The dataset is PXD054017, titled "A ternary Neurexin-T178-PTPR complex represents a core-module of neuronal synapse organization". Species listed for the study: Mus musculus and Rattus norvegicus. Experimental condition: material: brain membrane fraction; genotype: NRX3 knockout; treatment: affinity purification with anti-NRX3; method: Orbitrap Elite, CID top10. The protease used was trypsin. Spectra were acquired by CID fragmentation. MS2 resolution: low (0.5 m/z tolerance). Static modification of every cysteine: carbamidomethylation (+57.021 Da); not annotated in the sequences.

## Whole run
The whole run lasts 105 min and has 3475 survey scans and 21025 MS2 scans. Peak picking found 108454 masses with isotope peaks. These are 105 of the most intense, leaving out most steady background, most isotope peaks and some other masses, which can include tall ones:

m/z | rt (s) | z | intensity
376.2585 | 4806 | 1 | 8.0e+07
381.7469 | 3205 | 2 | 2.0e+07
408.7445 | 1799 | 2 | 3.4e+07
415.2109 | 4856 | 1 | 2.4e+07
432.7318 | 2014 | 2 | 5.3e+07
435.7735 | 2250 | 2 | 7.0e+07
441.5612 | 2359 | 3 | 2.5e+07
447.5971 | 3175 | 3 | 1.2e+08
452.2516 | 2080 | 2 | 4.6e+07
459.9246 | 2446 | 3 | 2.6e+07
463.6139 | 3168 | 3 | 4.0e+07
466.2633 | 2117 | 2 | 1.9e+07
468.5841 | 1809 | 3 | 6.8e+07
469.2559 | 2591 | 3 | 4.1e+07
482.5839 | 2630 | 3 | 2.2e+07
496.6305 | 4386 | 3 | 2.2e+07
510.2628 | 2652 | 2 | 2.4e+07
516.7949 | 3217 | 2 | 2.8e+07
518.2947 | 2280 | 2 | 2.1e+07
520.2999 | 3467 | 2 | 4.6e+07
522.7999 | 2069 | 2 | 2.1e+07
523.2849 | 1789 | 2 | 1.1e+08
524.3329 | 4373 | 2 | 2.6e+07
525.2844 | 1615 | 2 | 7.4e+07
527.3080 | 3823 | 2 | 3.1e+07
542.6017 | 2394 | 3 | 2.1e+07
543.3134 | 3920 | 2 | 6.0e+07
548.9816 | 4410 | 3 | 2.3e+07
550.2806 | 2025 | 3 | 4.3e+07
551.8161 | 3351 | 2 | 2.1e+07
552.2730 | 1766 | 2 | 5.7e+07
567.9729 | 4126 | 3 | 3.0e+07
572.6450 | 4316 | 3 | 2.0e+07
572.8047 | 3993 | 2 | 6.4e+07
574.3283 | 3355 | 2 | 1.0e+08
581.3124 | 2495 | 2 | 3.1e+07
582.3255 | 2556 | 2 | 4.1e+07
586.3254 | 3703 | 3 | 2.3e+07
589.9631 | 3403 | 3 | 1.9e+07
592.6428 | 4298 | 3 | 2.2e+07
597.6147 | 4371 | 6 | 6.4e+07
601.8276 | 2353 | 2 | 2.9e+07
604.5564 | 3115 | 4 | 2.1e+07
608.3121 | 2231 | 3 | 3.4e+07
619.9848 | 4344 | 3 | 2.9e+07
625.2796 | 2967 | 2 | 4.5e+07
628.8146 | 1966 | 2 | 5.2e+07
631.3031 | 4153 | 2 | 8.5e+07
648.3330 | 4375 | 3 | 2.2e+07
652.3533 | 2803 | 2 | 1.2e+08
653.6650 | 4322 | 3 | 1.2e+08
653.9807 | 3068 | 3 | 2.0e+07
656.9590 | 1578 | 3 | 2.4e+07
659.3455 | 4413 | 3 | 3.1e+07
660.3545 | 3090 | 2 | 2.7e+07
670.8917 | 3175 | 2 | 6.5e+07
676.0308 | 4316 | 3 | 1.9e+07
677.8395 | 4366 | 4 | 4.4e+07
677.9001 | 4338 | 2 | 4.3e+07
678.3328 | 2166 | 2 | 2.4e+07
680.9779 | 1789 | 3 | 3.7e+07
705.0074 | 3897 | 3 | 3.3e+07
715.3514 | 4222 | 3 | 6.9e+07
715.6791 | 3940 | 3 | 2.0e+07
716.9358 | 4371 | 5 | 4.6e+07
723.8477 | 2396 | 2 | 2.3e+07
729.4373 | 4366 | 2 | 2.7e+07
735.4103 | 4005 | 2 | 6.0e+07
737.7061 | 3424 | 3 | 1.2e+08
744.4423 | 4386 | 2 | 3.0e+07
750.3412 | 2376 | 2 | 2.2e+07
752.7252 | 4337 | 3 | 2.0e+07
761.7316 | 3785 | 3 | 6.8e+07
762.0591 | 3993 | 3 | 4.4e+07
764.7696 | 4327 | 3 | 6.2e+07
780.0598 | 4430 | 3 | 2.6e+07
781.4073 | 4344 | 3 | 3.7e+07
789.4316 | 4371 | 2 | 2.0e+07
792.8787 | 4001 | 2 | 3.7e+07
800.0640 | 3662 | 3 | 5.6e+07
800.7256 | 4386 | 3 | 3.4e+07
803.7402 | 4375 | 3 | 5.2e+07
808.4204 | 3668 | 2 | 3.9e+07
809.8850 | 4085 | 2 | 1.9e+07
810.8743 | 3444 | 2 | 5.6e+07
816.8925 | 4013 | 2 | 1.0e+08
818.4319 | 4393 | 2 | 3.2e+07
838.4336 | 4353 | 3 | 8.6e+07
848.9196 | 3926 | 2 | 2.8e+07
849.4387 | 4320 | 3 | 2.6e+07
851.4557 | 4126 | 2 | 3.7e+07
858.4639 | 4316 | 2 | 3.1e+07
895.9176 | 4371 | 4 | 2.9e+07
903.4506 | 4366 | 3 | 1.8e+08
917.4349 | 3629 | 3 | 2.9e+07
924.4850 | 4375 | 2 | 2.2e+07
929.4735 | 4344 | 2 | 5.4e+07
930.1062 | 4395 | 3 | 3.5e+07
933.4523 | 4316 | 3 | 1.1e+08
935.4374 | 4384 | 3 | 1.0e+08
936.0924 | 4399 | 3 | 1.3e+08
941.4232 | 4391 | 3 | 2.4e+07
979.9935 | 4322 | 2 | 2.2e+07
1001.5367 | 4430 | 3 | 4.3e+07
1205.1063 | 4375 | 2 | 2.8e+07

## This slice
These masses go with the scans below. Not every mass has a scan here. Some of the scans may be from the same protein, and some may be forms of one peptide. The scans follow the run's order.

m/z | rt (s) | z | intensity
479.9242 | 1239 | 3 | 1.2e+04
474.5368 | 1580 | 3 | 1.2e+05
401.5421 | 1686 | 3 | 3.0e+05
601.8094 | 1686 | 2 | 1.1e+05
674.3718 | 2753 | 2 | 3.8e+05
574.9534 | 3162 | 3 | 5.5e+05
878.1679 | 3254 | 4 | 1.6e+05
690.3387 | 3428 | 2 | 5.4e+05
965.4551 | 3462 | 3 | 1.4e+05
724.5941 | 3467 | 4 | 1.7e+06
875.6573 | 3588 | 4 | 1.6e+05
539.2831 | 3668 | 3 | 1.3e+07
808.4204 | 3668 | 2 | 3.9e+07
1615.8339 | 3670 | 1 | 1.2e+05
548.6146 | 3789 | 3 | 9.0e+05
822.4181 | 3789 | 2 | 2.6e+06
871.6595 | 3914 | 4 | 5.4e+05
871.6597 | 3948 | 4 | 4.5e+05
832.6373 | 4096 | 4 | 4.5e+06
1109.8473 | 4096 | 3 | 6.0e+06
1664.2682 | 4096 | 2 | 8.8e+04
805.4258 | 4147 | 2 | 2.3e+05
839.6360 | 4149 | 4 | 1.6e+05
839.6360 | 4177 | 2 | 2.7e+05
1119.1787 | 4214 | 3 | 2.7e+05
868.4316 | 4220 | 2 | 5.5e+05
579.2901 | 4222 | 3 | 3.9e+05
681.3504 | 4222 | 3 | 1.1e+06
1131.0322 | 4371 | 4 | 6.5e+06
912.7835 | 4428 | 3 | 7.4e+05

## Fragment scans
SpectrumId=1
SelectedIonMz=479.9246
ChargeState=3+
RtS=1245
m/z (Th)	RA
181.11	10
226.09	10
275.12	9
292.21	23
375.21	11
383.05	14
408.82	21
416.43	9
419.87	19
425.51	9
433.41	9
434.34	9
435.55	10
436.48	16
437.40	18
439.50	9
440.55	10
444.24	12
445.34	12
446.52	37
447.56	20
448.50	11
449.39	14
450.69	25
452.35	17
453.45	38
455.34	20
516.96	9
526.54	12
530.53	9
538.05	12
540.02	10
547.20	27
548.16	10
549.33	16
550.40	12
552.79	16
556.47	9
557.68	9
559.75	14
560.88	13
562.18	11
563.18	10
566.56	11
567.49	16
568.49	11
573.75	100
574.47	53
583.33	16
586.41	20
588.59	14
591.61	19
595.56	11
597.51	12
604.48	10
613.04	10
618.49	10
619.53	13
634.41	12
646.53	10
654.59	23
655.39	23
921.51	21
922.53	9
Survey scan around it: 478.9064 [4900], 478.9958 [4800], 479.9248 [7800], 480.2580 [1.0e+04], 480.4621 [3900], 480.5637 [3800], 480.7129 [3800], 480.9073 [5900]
Ion assignments: 375.21 = y3 | 446.52 = y4 | 583.33 = y5 | 921.51 = y9 | 573.75 = y11^2 | 292.21 = b2 | 275.12 = b2-17 | 586.41 = a5 | 922.53 = y9 iso1
ID: YQPKPAVAHAAER - 99%
Protein: Stonin-2 (Ston2, Q8BZ60, Mus musculus)

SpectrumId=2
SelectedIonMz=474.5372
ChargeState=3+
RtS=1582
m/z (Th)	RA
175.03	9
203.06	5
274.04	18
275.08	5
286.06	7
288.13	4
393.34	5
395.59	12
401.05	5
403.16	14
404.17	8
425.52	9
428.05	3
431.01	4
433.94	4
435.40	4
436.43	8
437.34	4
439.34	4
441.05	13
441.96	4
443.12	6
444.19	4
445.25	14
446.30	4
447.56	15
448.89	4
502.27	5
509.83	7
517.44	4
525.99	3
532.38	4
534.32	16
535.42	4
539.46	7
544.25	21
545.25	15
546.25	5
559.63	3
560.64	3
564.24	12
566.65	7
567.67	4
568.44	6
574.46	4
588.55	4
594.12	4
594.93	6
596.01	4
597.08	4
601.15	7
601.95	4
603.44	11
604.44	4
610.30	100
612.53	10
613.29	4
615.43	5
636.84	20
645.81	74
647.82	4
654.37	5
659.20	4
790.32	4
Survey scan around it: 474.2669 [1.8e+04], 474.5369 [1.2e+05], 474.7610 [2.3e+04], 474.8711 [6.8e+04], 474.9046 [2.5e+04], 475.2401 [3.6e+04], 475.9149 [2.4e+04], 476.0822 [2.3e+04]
Ion assignments: 502.27 = y4 | 790.32 = y6 | 395.59 = y6^2 | 610.30 = y10^2 | 645.81 = y11^2 | 203.06 = b2 | 636.84 = y11-18^2 | 175.03 = a2
ID: MASNLDCQMSHK - 99%
Protein: RIKEN cDNA D430041D05 gene (D430041D05Rik, A0A2R8VKG2, Mus musculus)

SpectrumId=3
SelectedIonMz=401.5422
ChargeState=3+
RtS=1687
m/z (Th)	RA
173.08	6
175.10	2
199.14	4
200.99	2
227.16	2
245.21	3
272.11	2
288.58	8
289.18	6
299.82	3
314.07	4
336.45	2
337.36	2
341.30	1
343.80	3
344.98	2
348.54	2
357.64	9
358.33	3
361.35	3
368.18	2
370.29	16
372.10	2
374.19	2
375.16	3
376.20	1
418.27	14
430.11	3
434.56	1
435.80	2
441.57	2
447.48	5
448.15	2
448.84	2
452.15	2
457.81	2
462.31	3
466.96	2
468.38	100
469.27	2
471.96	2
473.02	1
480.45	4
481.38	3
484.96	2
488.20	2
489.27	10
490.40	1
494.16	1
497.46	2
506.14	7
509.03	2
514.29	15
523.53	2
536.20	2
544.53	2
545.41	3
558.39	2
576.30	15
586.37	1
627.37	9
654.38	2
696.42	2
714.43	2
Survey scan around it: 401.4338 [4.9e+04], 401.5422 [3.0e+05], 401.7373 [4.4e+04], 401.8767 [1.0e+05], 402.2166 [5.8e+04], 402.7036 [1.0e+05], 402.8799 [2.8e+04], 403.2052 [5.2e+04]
Ion assignments: 175.10 = y1 | 289.18 = y2 | 418.27 = y3 | 489.27 = y4 | 576.30 = y5 | 288.58 = y5^2 | 514.29 = b4 | 627.37 = b5 | 714.43 = b6 | 357.64 = b6^2 | 696.42 = b6-18 | 490.40 = y4 iso1
ID: RLDELSAENR - 99%
Protein: IQ motif and SEC7 domain-containing protein 3 (Iqsec3, Q3TES0, Mus musculus)

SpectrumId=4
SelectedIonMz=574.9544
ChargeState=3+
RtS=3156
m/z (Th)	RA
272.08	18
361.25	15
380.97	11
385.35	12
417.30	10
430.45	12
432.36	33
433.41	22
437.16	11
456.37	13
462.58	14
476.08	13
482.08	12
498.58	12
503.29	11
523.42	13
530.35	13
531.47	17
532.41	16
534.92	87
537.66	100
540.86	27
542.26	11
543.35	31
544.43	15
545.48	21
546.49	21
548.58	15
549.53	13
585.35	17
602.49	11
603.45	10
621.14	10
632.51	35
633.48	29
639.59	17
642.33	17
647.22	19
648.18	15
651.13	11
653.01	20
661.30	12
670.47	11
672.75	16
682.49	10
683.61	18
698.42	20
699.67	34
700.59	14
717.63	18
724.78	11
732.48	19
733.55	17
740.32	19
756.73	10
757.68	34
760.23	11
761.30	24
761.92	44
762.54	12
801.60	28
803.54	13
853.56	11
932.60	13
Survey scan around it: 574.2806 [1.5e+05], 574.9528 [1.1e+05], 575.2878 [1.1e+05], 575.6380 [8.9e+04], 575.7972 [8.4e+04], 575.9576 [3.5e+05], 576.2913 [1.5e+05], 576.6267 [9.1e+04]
Ion assignments: 632.51 = y5 | 482.08 = y8^2 | 761.92 = y13^2 | 503.29 = b5 | 761.30 = b7 | 546.49 = b10^2 or y9^2
ID: LSQSSEEAMKLCLAR - 75%
Protein: DNA repair protein XRCC2 (Xrcc2, Q9CX47, Mus musculus), if the peptide is right

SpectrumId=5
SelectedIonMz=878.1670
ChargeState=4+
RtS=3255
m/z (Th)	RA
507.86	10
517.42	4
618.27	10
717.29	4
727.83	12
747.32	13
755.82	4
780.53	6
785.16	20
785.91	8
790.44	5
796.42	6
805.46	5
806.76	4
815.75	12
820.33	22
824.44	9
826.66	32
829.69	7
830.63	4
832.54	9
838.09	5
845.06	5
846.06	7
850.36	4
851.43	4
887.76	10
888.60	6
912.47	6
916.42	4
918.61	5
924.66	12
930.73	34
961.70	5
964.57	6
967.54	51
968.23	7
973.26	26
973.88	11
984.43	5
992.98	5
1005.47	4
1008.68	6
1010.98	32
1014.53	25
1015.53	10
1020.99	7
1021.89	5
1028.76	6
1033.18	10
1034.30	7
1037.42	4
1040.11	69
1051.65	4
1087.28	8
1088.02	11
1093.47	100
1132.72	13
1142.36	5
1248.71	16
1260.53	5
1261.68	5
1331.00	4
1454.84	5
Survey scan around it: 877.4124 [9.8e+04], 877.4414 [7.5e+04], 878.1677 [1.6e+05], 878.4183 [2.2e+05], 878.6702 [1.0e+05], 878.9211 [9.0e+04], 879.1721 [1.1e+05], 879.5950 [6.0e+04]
Ion assignments: 517.42 = y5 | 618.27 = y6 | 747.32 = y7 | 1014.53 = y10 | 507.86 = y10^2 | 1454.84 = y15 | 727.83 = y15^2 | 796.42 = y16^2 | 1020.99 = y20^2 | 815.75 = y23^3 | 887.76 = y26^3 | 930.73 = y27^3 | 973.26 = y28^3 | 1010.98 = y29^3 | 1040.11 = y30^3 | 1093.47 = y31^3 | 850.36 = b7 | 1248.71 = b23^2 | 1132.72 = y22-18^2 | 1015.53 = y10 iso1
ID: TMCSLQESGAYQLHQALHPSAGQPGLETEAAAR - 99%
Protein: IQ motif and SEC7 domain-containing protein 3 (Iqsec3, Q3TES0, Mus musculus)

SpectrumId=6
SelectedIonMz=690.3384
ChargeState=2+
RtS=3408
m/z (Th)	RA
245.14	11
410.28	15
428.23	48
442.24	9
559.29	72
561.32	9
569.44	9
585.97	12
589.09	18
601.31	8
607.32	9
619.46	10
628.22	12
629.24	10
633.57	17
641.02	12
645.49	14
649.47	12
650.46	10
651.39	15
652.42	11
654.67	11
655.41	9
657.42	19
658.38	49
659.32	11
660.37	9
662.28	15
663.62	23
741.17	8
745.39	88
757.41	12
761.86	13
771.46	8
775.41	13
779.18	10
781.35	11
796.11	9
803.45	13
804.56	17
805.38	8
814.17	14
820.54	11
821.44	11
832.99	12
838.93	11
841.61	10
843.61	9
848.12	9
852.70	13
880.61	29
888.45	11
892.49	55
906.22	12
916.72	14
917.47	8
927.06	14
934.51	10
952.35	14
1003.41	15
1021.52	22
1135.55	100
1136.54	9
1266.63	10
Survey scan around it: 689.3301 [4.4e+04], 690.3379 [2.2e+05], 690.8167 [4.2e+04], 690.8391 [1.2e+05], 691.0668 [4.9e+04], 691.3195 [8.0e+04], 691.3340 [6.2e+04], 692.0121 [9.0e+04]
Ion assignments: 428.23 = y4 | 559.29 = y5 | 658.38 = y6 | 745.39 = y7 | 892.49 = y8 | 1021.52 = y9 | 1135.55 = y10 | 1266.63 = y11 | 245.14 = b2 | 821.44 = b7 | 952.35 = b8 | 410.28 = y4-18 | 803.45 = b7-18 | 934.51 = b8-18 | 607.32 = a5 | 659.32 = y6 iso1
ID: IMNT[+27.9949]FSVMPSPK - 85%; or IMNTFS[+27.9949]VMPSPK - 5%
Protein: Tubulin beta-2A chain (Tubb2a, Q7TMM9, Mus musculus) (or a close relative)

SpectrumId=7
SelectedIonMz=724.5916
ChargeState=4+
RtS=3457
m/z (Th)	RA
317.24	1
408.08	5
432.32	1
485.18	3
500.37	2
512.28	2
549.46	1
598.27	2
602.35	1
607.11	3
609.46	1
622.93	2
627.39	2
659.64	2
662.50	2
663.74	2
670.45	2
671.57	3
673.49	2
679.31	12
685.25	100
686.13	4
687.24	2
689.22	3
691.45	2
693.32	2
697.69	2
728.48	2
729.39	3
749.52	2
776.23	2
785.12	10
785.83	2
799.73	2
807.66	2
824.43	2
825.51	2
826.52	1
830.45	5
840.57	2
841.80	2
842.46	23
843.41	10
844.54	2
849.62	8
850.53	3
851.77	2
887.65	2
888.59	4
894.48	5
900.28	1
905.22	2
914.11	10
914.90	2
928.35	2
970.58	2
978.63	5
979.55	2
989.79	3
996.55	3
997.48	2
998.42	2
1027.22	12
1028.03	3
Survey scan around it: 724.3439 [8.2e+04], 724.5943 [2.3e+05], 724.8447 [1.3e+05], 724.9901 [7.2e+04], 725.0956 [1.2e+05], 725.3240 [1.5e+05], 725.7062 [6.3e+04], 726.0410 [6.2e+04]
Ion assignments: 627.39 = y5 | 785.12 = y13^2 | 849.62 = y14^2 | 914.11 = y15^2 | 978.63 = y16^2 | 1027.22 = y17^2 | 685.25 = y17^3 | 729.39 = b6 | 842.46 = b7 | 824.43 = b7-18 | 679.31 = y17-18^3 or y17-17^3 | 843.41 = b7 iso1
ID: LTQKEEIPEEELNEDVEEIDHAER at M+1 - 55%; or LTQKEEIPEEELN[+0.9840]EDVEEIDHAER - 25%
Protein: Plasma membrane calcium-transporting ATPase 2 (Atp2b2, Q9R0K7, Mus musculus), if the peptide is right

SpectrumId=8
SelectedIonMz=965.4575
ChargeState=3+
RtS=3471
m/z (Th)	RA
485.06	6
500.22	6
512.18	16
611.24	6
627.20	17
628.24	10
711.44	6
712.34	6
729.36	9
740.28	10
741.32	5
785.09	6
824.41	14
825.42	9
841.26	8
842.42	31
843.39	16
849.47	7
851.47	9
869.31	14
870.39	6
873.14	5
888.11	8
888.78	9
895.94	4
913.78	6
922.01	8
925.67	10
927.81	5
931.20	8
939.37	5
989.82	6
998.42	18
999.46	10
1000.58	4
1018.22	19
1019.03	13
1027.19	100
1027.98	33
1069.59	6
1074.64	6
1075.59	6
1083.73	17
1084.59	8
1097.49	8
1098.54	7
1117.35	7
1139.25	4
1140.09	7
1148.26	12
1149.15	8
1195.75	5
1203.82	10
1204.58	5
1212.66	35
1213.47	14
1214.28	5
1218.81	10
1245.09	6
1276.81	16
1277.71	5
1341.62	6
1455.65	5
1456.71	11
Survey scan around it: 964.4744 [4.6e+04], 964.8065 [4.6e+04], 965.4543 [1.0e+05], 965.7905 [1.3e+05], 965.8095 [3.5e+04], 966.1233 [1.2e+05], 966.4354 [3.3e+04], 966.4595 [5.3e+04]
Ion assignments: 512.18 = y4 | 627.20 = y5 | 740.28 = y6 | 869.31 = y7 | 998.42 = y8 | 1097.49 = y9 | 1341.62 = y11 | 1455.65 = y12 | 849.47 = y14^2 | 913.78 = y15^2 | 1027.19 = y17^2 | 1083.73 = y18^2 | 1148.26 = y19^2 | 1212.66 = y20^2 | 1276.81 = y21^2 | 729.36 = b6 | 842.42 = b7 | 939.37 = b8 | 712.34 = b6-17 | 824.41 = b7-18 | 851.47 = y21^3 or y7-18 | 741.32 = y6 iso1 | 843.39 = b7 iso1 | 870.39 = y7 iso1 | 999.46 = y8 iso1 | 1098.54 = y9 iso1
ID: LTQKEEIPEEELNEDVEEIDHAER - 99%
Protein: Plasma membrane calcium-transporting ATPase 2 (Atp2b2, Q9R0K7, Mus musculus)

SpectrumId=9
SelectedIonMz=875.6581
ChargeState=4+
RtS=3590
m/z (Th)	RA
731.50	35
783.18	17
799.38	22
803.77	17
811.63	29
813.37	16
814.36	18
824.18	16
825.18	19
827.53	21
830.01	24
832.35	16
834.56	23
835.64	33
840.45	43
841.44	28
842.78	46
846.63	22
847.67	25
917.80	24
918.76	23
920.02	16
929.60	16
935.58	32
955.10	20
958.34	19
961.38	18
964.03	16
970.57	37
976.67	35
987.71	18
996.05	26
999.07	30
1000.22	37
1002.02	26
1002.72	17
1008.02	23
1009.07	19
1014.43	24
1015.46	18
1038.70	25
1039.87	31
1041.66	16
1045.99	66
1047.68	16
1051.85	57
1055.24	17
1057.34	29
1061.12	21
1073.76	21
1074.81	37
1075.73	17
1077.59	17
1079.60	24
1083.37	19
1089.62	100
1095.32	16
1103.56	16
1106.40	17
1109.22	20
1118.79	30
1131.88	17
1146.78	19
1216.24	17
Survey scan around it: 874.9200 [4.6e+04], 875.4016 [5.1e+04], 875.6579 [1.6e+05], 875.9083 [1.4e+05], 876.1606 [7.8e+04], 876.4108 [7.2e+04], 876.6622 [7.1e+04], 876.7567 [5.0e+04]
Ion assignments: 731.50 = y7 | 935.58 = y9 | 1079.60 = y11 | 1089.62 = y22^2 | 1000.22 = y29^3 | 1074.81 = b18^2 | 1103.56 = b19^2 | 976.67 = b28^3
ID: KES[+27.9949]ESCDCLQGFQLTHSLGGGTGSGM[+15.9949]GTLLISK - 20%; or KESES[+27.9949]CDCLQGFQLTHSLGGGTGSGM[+15.9949]GTLLISK - 20%; or [+27.9949]-KESESCDCLQGFQLTHSLGGGTGSGM[+15.9949]GTLLISK - 10%; or KESESCDCLQGFQLTHSLGGGT[+27.9949]GSGM[+15.9949]GTLLISK - 10%
Protein: Tubulin beta-2A chain (Tubb2a, Q7TMM9, Mus musculus) (or a close relative), if the peptide is right

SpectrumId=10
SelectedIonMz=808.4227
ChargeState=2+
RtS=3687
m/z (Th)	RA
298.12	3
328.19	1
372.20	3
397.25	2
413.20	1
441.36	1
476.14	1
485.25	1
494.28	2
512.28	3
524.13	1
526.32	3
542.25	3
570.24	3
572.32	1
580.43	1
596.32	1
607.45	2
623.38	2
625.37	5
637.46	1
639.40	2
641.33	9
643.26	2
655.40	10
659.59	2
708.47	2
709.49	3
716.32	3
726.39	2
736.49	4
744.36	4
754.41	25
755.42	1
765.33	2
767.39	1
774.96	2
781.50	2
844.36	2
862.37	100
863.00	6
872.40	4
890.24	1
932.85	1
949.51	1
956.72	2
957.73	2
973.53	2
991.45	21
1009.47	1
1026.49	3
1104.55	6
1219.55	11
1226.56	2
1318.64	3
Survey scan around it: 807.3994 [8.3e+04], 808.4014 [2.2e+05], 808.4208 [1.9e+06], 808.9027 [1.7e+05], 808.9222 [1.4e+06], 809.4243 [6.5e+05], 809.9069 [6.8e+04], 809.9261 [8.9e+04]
Ion assignments: 765.33 = y7 | 862.37 = y8 | 991.45 = y9 | 1104.55 = y10 | 1219.55 = y11 | 1318.64 = y12 | 716.32 = y13^2 | 298.12 = b3 | 397.25 = b4 | 512.28 = b5 | 625.37 = b6 | 754.41 = b7 | 844.36 = y8-18 | 973.53 = y9-18 | 736.49 = b7-18 | 726.39 = a7 | 755.42 = b7 iso1
ID: AILVDLEPGTMDSVR - 99%
Protein: Tubulin beta-2A chain (Tubb2a, Q7TMM9, Mus musculus) (or a close relative)

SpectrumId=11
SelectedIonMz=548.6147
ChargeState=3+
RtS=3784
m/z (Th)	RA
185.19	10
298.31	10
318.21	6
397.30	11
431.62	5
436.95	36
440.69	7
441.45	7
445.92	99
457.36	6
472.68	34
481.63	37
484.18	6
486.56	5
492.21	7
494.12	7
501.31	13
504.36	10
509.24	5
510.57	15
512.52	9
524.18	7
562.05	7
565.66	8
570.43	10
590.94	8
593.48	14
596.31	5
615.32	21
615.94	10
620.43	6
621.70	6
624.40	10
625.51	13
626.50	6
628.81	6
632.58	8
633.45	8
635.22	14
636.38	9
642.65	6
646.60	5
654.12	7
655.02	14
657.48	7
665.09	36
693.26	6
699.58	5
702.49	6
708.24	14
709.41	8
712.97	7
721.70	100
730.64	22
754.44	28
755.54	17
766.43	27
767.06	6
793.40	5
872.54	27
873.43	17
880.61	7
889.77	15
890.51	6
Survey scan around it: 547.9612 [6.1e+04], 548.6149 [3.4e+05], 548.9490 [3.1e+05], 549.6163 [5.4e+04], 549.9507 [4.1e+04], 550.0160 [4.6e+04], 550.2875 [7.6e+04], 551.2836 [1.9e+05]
Relative to scan 10, this peptide measures about 27.99 Da heavier. The peaks in common include that scan's b3, b5, b6 and b7. Shifted by that mass, divided by the ion's charge: scan 10's y7 to 793.40, y13^2 to 730.64.
Ion assignments: 504.36 = y4 | 635.22 = y5 | 793.40 = y7 | 445.92 = y8^2 | 510.57 = y9^2 | 624.40 = y11^2 | 730.64 = y13^2 | 185.19 = b2 | 298.31 = b3 | 512.52 = b5 | 625.51 = b6 | 754.44 = b7 | 436.95 = y8-18^2 | 501.31 = y9-18^2 | 615.32 = y11-18^2 | 397.30 = b4 or y7^2 | 626.50 = b6 iso1 | 755.54 = b7 iso1
ID: AILVDLEPGTMDS[+27.9949]VR - 85%
Protein: Tubulin beta-2A chain (Tubb2a, Q7TMM9, Mus musculus) (or a close relative)

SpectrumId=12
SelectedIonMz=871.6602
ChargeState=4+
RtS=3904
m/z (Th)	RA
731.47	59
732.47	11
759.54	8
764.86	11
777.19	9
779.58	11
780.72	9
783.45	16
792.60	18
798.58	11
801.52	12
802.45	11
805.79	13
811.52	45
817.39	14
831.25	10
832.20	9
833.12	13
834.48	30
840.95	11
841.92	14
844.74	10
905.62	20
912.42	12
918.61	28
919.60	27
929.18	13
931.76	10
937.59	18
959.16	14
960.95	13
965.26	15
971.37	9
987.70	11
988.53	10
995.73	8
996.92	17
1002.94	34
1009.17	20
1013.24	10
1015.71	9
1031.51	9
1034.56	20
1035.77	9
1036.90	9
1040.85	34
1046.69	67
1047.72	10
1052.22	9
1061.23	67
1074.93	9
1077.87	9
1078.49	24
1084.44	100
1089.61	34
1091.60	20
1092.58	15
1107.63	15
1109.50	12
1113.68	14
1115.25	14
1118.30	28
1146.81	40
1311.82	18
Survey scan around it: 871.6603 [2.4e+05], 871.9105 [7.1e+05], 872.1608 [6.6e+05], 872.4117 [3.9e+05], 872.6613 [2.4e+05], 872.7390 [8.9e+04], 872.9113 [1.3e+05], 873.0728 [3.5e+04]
Ion assignments: 731.47 = y7 | 1034.56 = y10 | 1091.60 = y11 | 1109.50 = b9 | 960.95 = b16^2 | 1061.23 = b18^2 | 1089.61 = b19^2 | 1118.30 = b20^2 | 1146.81 = b21^2 | 1311.82 = b25^2 | 1046.69 = b30^3 | 1084.44 = b31^3 | 732.47 = y7 iso1 | 1092.58 = y11 iso1
ID: KESESCDCLQGFQLTHSLGGGTGS[+27.9949]GMGTLLISK - 75%
Protein: Tubulin beta-2A chain (Tubb2a, Q7TMM9, Mus musculus) (or a close relative), if the peptide is right

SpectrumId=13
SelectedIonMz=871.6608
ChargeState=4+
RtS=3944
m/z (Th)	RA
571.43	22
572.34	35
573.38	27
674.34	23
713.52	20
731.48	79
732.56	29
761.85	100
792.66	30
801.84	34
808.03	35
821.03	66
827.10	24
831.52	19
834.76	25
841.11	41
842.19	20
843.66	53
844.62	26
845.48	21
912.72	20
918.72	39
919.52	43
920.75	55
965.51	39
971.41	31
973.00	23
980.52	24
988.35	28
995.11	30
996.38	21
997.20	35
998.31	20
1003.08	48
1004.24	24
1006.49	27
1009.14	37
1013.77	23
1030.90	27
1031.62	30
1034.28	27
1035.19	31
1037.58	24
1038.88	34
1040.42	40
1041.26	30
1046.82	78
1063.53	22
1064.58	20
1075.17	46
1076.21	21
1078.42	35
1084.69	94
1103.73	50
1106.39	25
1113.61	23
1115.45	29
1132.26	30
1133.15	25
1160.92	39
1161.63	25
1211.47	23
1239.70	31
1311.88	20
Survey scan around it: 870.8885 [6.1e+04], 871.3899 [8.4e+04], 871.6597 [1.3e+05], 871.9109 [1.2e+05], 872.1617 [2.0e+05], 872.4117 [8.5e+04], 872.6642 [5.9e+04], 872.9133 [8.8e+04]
Ion assignments: 674.34 = y6 | 731.48 = y7 | 919.52 = y9 | 1006.49 = y10 | 1063.53 = y11 | 792.66 = y24^3 | 996.38 = b8 | 1075.17 = b18^2 | 1103.73 = b19^2 | 1132.26 = b20^2 | 1160.92 = b21^2 | 1211.47 = b22^2 | 808.03 = b22^3 | 1239.70 = b23^2 | 1311.88 = b25^2 | 918.72 = b26^3 | 971.41 = b28^3 | 713.52 = y7-18 | 732.56 = y7 iso1
ID: KESESCDCLQGFQLTHS[+27.9949]LGGGTGSGMGTLLISK - 30%; or KESESCDCLQGFQLT[+27.9949]HSLGGGTGSGMGTLLISK - 20%; or KES[+27.9949]ESCDCLQGFQLTHSLGGGTGSGMGTLLISK - 10%; or KESES[+27.9949]CDCLQGFQLTHSLGGGTGSGMGTLLISK - 10%
Protein: Tubulin beta-2A chain (Tubb2a, Q7TMM9, Mus musculus) (or a close relative), if the peptide is right

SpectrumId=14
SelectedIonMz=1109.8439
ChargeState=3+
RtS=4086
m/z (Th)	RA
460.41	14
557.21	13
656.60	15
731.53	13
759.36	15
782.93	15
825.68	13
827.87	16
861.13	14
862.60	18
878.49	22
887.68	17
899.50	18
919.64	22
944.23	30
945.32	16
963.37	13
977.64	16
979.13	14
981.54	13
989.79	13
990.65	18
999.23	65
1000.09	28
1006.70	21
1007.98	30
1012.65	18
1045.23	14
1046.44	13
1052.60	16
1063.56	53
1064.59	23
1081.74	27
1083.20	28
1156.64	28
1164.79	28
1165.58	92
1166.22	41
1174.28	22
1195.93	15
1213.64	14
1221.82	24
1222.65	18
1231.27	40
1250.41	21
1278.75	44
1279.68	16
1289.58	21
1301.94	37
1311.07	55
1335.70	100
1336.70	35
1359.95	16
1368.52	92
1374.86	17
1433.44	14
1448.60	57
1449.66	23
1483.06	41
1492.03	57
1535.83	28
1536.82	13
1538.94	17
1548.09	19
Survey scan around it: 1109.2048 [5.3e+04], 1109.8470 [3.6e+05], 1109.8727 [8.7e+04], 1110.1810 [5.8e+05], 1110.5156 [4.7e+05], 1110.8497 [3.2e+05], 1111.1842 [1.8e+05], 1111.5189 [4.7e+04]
Ion assignments: 460.41 = y4 | 731.53 = y7 | 862.60 = y8 | 919.64 = y9 | 1006.70 = y10 | 1063.56 = y11 | 1164.79 = y12 | 1278.75 = y14 | 1335.70 = y15 | 1535.83 = y17 | 887.68 = y19^2 | 944.23 = y20^2 | 1007.98 = y21^2 | 1081.74 = y22^2 | 1174.28 = y24^2 | 1311.07 = y26^2 | 1368.52 = y27^2 | 1492.03 = y29^2 | 981.54 = b8 | 1166.22 = b10 | 963.37 = b8-18 | 1538.94 = b30-18^2 | 1221.82 = y13 or y25-18^2 | 1448.60 = y28^2 or y16 | 1064.59 = y11 iso1 | 1279.68 = y14 iso1 | 1336.70 = y15 iso1 | 1536.82 = y17 iso1
ID: ESESCDCLQGFQLTHSLGGGTGSGMGTLLISK - 99%
Protein: Tubulin beta-2A chain (Tubb2a, Q7TMM9, Mus musculus) (or a close relative)

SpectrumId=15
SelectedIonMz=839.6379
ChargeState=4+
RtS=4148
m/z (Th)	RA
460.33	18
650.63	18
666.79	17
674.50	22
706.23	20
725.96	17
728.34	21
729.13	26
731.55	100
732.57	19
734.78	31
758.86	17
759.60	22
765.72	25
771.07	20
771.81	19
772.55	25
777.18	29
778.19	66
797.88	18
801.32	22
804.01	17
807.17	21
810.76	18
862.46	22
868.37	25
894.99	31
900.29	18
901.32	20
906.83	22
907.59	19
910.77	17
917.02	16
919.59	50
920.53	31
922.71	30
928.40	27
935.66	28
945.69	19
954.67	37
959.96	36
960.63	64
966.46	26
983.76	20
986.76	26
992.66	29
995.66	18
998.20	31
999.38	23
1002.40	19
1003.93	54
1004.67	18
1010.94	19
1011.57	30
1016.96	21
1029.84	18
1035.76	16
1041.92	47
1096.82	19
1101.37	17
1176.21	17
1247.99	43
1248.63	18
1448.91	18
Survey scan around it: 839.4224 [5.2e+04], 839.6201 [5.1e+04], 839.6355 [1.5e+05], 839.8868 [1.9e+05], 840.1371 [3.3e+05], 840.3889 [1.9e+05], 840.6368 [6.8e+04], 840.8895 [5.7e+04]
Ion assignments: 460.33 = y4 | 674.50 = y6 | 731.55 = y7 | 862.46 = y8 | 919.59 = y9 | 868.37 = b7 | 954.67 = b16^2 | 1010.94 = b17^2 | 1096.82 = b20^2 | 1247.99 = b24^2 | 945.69 = b16-18^2 | 1448.91 = y16 or b28^2 | 732.57 = y7 iso1 | 920.53 = y9 iso1
ID: ESESCDCLQGFQLT[+27.9949]HSLGGGTGSGMGTLLISK - 10%; or ESESCDCLQGFQLTHS[+27.9949]LGGGTGSGMGTLLISK - 10%; or ESES[+27.9949]CDCLQGFQLTHSLGGGTGSGMGTLLISK - 5%; or ES[+27.9949]ESCDCLQGFQLTHSLGGGTGSGMGTLLISK - 5%
Protein: Tubulin beta-2A chain (Tubb2a, Q7TMM9, Mus musculus) (or a close relative), if the peptide is right

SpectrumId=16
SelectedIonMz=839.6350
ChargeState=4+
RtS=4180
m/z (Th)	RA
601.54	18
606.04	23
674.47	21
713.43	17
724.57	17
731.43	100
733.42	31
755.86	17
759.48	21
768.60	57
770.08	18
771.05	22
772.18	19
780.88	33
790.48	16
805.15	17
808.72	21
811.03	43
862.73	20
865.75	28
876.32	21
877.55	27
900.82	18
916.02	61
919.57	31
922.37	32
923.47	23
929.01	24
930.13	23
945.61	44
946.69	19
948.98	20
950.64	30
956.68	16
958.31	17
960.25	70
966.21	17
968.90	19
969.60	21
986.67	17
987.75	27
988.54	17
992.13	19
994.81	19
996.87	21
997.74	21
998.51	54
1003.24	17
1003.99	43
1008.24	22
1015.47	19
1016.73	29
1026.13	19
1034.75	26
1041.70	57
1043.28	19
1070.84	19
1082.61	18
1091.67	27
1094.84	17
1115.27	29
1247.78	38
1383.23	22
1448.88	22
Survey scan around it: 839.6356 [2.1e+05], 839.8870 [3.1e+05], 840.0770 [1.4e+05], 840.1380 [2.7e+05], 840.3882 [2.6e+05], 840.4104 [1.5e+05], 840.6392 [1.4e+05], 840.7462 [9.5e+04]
Ion assignments: 674.47 = y6 | 731.43 = y7 | 862.73 = y8 | 919.57 = y9 | 1034.75 = y10 | 1091.67 = y11 | 601.54 = y19^3 | 958.31 = y20^2 | 996.87 = b17^2 | 1082.61 = b20^2 | 1247.78 = b24^2 | 1448.88 = b28^2 | 1383.23 = b27-18^2
ID: ESESCDCLQGFQLTHSLGGGTGS[+27.9949]GMGTLLISK - 25%; or ESESCDCLQGFQLTHSLGGGT[+27.9949]GSGMGTLLISK - 5%
Protein: Tubulin beta-2A chain (Tubb2a, Q7TMM9, Mus musculus) (or a close relative), if the peptide is right

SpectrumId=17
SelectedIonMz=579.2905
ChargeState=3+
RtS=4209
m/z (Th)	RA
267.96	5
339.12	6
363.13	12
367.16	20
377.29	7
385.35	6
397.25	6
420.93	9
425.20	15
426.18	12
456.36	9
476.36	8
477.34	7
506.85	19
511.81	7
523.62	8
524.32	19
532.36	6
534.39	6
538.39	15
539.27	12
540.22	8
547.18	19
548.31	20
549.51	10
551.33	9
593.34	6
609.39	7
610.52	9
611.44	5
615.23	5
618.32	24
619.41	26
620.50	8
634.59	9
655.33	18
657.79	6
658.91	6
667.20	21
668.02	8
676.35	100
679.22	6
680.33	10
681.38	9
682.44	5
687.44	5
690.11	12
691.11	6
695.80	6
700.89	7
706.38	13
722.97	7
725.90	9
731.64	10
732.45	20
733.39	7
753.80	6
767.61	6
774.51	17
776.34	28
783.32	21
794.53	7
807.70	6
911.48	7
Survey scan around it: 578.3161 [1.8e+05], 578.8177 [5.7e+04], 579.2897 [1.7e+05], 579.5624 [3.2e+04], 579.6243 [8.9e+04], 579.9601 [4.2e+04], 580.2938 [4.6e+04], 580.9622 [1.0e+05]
Ion assignments: 377.29 = y3 | 524.32 = y4 | 655.33 = y5 | 783.32 = y6 | 911.48 = y7 | 456.36 = y7^2 | 506.85 = y8^2 | 676.35 = y11^2 | 725.90 = y12^2 | 776.34 = y13^2 | 385.35 = b4 | 363.13 = b7^2 | 680.33 = b12^2 | 593.34 = b6-18
ID: ALTVPELTQQMFDS[+27.9949]K - 85%
Protein: Tubulin beta-2A chain (Tubb2a, Q7TMM9, Mus musculus) (or a close relative)

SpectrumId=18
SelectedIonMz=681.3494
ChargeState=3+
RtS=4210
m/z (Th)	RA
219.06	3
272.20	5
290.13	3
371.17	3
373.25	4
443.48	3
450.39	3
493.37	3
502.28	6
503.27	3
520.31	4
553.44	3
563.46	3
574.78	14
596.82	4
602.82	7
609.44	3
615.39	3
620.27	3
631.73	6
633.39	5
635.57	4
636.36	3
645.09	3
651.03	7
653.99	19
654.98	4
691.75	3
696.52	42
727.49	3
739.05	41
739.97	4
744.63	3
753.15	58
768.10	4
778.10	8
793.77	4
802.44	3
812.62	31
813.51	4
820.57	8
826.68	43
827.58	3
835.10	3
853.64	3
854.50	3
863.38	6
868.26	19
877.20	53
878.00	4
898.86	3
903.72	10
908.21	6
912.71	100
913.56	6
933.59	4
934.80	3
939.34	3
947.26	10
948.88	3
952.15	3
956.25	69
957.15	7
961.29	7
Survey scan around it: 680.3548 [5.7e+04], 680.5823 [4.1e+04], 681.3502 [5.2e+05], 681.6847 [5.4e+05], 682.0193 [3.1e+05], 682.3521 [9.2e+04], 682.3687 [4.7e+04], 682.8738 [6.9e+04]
Ion assignments: -
ID: no peptide assigned

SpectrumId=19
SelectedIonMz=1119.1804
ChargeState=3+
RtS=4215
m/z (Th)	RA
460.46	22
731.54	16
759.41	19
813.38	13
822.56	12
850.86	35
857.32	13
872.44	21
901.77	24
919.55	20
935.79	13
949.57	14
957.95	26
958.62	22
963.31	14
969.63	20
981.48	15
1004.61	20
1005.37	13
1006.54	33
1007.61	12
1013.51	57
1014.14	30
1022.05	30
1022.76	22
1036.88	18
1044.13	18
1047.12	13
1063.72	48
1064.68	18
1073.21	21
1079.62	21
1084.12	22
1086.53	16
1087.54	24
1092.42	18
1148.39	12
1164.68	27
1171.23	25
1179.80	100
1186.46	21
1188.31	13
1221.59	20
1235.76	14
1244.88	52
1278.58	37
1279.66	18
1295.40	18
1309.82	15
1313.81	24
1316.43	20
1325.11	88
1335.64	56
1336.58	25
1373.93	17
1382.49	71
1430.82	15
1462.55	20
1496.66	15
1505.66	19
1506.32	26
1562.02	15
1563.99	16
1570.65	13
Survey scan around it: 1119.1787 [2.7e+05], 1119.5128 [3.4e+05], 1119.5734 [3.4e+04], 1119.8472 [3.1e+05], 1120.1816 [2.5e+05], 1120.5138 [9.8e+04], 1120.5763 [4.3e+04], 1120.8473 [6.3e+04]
Relative to scan 14, the neutral mass is about 28.01 Da heavier. Shared peaks include scan 14's y4, y7, y9, y10, y11, y12, y14 and y15. Moved by the same mass, divided by the ion's charge: scan 14's y17 to 1563.99, y19^2 to 901.77, y20^2 to 957.95, y21^2 to 1022.05, y24^2 to 1188.31.
Ion assignments: 460.46 = y4 | 731.54 = y7 | 919.55 = y9 | 1006.54 = y10 | 1063.72 = y11 | 1164.68 = y12 | 1221.59 = y13 | 1278.58 = y14 | 1335.64 = y15 | 1563.99 = y17 | 850.86 = y18^2 | 901.77 = y19^2 | 957.95 = y20^2 | 1022.05 = y21^2 | 1188.31 = y24^2 | 1244.88 = y25^2 | 1325.11 = y26^2 | 1382.49 = y27^2 | 1462.55 = y28^2 | 1570.65 = y30^2 | 981.48 = b8 | 963.31 = b8-18 | 1092.42 = b9-17 | 1148.39 = b10-18 | 1007.61 = y10 iso1 | 1064.68 = y11 iso1 | 1279.66 = y14 iso1 | 1336.58 = y15 iso1
ID: ESESCDCLQGFQLTHS[+27.9949]LGGGTGSGMGTLLISK - 80%; or ESESCDCLQGFQLT[+27.9949]HSLGGGTGSGMGTLLISK - 5%
Protein: Tubulin beta-2A chain (Tubb2a, Q7TMM9, Mus musculus) (or a close relative)

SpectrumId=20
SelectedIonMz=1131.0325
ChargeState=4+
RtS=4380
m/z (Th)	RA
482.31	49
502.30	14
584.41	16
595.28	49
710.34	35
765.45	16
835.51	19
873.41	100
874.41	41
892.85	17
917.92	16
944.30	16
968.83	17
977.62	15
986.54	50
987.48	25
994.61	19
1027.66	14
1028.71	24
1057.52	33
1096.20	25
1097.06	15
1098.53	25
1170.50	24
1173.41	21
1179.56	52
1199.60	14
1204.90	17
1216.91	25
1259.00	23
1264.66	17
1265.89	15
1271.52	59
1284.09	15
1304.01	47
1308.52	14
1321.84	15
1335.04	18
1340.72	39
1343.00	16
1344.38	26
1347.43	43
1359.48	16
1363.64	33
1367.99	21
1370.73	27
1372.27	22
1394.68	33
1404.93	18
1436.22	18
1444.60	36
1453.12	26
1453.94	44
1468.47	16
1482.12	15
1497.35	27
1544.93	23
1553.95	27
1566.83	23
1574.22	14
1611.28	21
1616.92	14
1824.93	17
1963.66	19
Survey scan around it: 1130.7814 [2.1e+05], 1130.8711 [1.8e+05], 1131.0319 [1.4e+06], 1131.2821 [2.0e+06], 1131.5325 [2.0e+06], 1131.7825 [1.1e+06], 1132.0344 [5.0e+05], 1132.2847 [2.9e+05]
Ion assignments: 482.31 = y3 | 595.28 = y4 | 710.34 = y5 | 873.41 = y6 | 986.54 = y7 | 1057.52 = y8 | 1170.50 = y19^2 | 1566.83 = y26^2 | 1264.66 = y32^3 | 1340.72 = y34^3 | 502.30 = b5 | 977.62 = b18^2 | 1199.60 = b22^2 | 1321.84 = b24^2 | 1372.27 = b25^2 | 1453.94 = b26^2 | 1497.35 = b27^2 | 1553.95 = b28^2 | 1611.28 = b29^2 | 1824.93 = b33^2 | 1444.60 = b26-18^2 | 1544.93 = b28-18^2 | 1363.64 = b25-18^2 or b25-17^2 | 874.41 = y6 iso1 | 987.48 = y7 iso1
ID: VSDTVVEPYNATLSVHQLVEN[+0.9840]TDETYSIDNEALYDICFR - 30%; or VSDTVVEPYN[+0.9840]ATLSVHQLVENTDETYSIDNEALYDICFR - 25%; or VSDTVVEPYNATLSVHQ[+0.9840]LVENTDETYSIDNEALYDICFR - 25%; or VSDTVVEPYNATLSVHQLVENTDETYSIDNEALYDICFR at M+1 - 15%
Protein: Tubulin beta-2A chain (Tubb2a, Q7TMM9, Mus musculus)

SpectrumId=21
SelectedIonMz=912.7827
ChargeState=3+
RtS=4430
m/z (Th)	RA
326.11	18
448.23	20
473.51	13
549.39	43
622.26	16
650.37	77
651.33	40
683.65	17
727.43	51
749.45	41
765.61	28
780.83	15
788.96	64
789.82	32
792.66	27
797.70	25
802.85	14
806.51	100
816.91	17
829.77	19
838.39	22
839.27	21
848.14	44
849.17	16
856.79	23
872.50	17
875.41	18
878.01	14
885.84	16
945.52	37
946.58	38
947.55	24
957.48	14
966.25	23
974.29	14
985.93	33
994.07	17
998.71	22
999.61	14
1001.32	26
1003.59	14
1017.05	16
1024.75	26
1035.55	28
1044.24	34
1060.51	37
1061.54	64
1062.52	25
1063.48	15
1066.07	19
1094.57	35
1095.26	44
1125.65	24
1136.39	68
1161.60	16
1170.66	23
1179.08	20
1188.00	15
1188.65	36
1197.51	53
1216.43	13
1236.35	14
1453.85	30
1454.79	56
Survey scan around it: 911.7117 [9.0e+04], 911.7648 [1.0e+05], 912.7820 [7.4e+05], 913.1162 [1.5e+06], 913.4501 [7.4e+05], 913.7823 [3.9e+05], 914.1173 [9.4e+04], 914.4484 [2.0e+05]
Ion assignments: 448.23 = y3 | 549.39 = y4 | 650.37 = y5 | 749.45 = y6 | 806.51 = y7 | 1125.65 = y10 | 816.91 = y15^2 | 1197.51 = y22^2 | 1453.85 = b13 | 727.43 = b13^2 | 966.25 = b18^2 | 1044.24 = b20^2 | 1094.57 = b21^2 | 797.70 = b15-18^2 | 848.14 = b16-18^2 | 651.33 = y5 iso1
ID: [+27.9949]-LTTPTYGDLNHLVSATMSGVTTCLR - 15%; or LT[+27.9949]TPTYGDLNHLVSATMSGVTTCLR - 10%; or LTT[+27.9949]PTYGDLNHLVSATMSGVTTCLR - 10%
Protein: Tubulin beta-2A chain (Tubb2a, Q7TMM9, Mus musculus) (or a close relative), if the peptide is right

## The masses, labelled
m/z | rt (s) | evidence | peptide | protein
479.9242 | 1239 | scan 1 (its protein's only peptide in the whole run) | YQPKPAVAHAAER | Ston2 (rests on one peptide)
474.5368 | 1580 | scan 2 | MASNLDCQMSHK | RIKEN cDNA D430041D05 gene (A0A2R8VKG2)
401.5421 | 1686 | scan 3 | RLDELSAENR | Iqsec3
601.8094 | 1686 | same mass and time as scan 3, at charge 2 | RLDELSAENR | Iqsec3
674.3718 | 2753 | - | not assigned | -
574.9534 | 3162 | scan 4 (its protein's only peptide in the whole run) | LSQSSEEAMKLCLAR (uncertain) | Xrcc2, if the peptide is right (rests on one peptide)
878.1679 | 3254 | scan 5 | TMCSLQESGAYQLHQALHPSAGQPGLETEAAAR | Iqsec3
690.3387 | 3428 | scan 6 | IMNT[+27.9949]FSVMPSPK (site uncertain) | Tubb2a (or a close relative)
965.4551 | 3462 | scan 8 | LTQKEEIPEEELNEDVEEIDHAER | Atp2b2
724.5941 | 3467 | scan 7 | LTQKEEIPEEELNEDVEEIDHAER at M+1 (uncertain) | Atp2b2, if the peptide is right
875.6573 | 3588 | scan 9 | KES[+27.9949]ESCDCLQGFQLTHSLGGGTGSGM[+15.9949]GTLLISK (only a guess) | Tubb2a (or a close relative), if the peptide is right
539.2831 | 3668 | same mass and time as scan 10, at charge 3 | AILVDLEPGTMDSVR | Tubb2a (or a close relative)
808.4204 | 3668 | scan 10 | AILVDLEPGTMDSVR | Tubb2a (or a close relative)
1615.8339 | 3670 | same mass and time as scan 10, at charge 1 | AILVDLEPGTMDSVR | Tubb2a (or a close relative)
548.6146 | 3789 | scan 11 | AILVDLEPGTMDS[+27.9949]VR | Tubb2a (or a close relative)
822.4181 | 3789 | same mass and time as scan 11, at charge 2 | AILVDLEPGTMDS[+27.9949]VR | Tubb2a (or a close relative)
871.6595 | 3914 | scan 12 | KESESCDCLQGFQLTHSLGGGTGS[+27.9949]GMGTLLISK (uncertain) | Tubb2a (or a close relative), if the peptide is right
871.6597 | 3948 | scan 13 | KESESCDCLQGFQLTHS[+27.9949]LGGGTGSGMGTLLISK (only a guess) | Tubb2a (or a close relative), if the peptide is right
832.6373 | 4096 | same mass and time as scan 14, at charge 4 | ESESCDCLQGFQLTHSLGGGTGSGMGTLLISK | Tubb2a (or a close relative)
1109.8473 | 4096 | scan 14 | ESESCDCLQGFQLTHSLGGGTGSGMGTLLISK | Tubb2a (or a close relative)
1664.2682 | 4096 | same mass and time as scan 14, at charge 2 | ESESCDCLQGFQLTHSLGGGTGSGMGTLLISK | Tubb2a (or a close relative)
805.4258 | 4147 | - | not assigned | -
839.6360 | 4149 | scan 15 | ESESCDCLQGFQLT[+27.9949]HSLGGGTGSGMGTLLISK (only a guess) | Tubb2a (or a close relative), if the peptide is right
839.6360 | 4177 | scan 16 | ESESCDCLQGFQLTHSLGGGTGS[+27.9949]GMGTLLISK (only a guess) | Tubb2a (or a close relative), if the peptide is right
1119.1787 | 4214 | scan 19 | ESESCDCLQGFQLTHS[+27.9949]LGGGTGSGMGTLLISK (site uncertain) | Tubb2a (or a close relative)
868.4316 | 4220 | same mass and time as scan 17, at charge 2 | ALTVPELTQQMFDS[+27.9949]K | Tubb2a (or a close relative)
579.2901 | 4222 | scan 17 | ALTVPELTQQMFDS[+27.9949]K | Tubb2a (or a close relative)
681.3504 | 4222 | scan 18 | not assigned | -
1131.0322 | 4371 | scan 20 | VSDTVVEPYNATLSVHQLVEN[+0.9840]TDETYSIDNEALYDICFR (modification uncertain) | Tubb2a
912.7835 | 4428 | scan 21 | [+27.9949]-LTTPTYGDLNHLVSATMSGVTTCLR (only a guess) | Tubb2a (or a close relative), if the peptide is right

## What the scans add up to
- Scans 3 and 5: 2 peptides of IQ motif and SEC7 domain-containing protein 3 (Iqsec3, Q3TES0, Mus musculus). These scans cover residues 42-51 and 421-453 of its 1195 residues.
- Scans 6, 10, 11, 14, 17, 19 and 20: 5 peptides of Tubulin beta-2A chain (Tubb2a, Q7TMM9, Mus musculus). These scans cover residues 63-77, 123-154, 163-213 and 283-297 of its 445 residues. 4 of the peptides could also come from a close relative. Scans 9, 12, 13, 15, 16 and 21 may belong here too.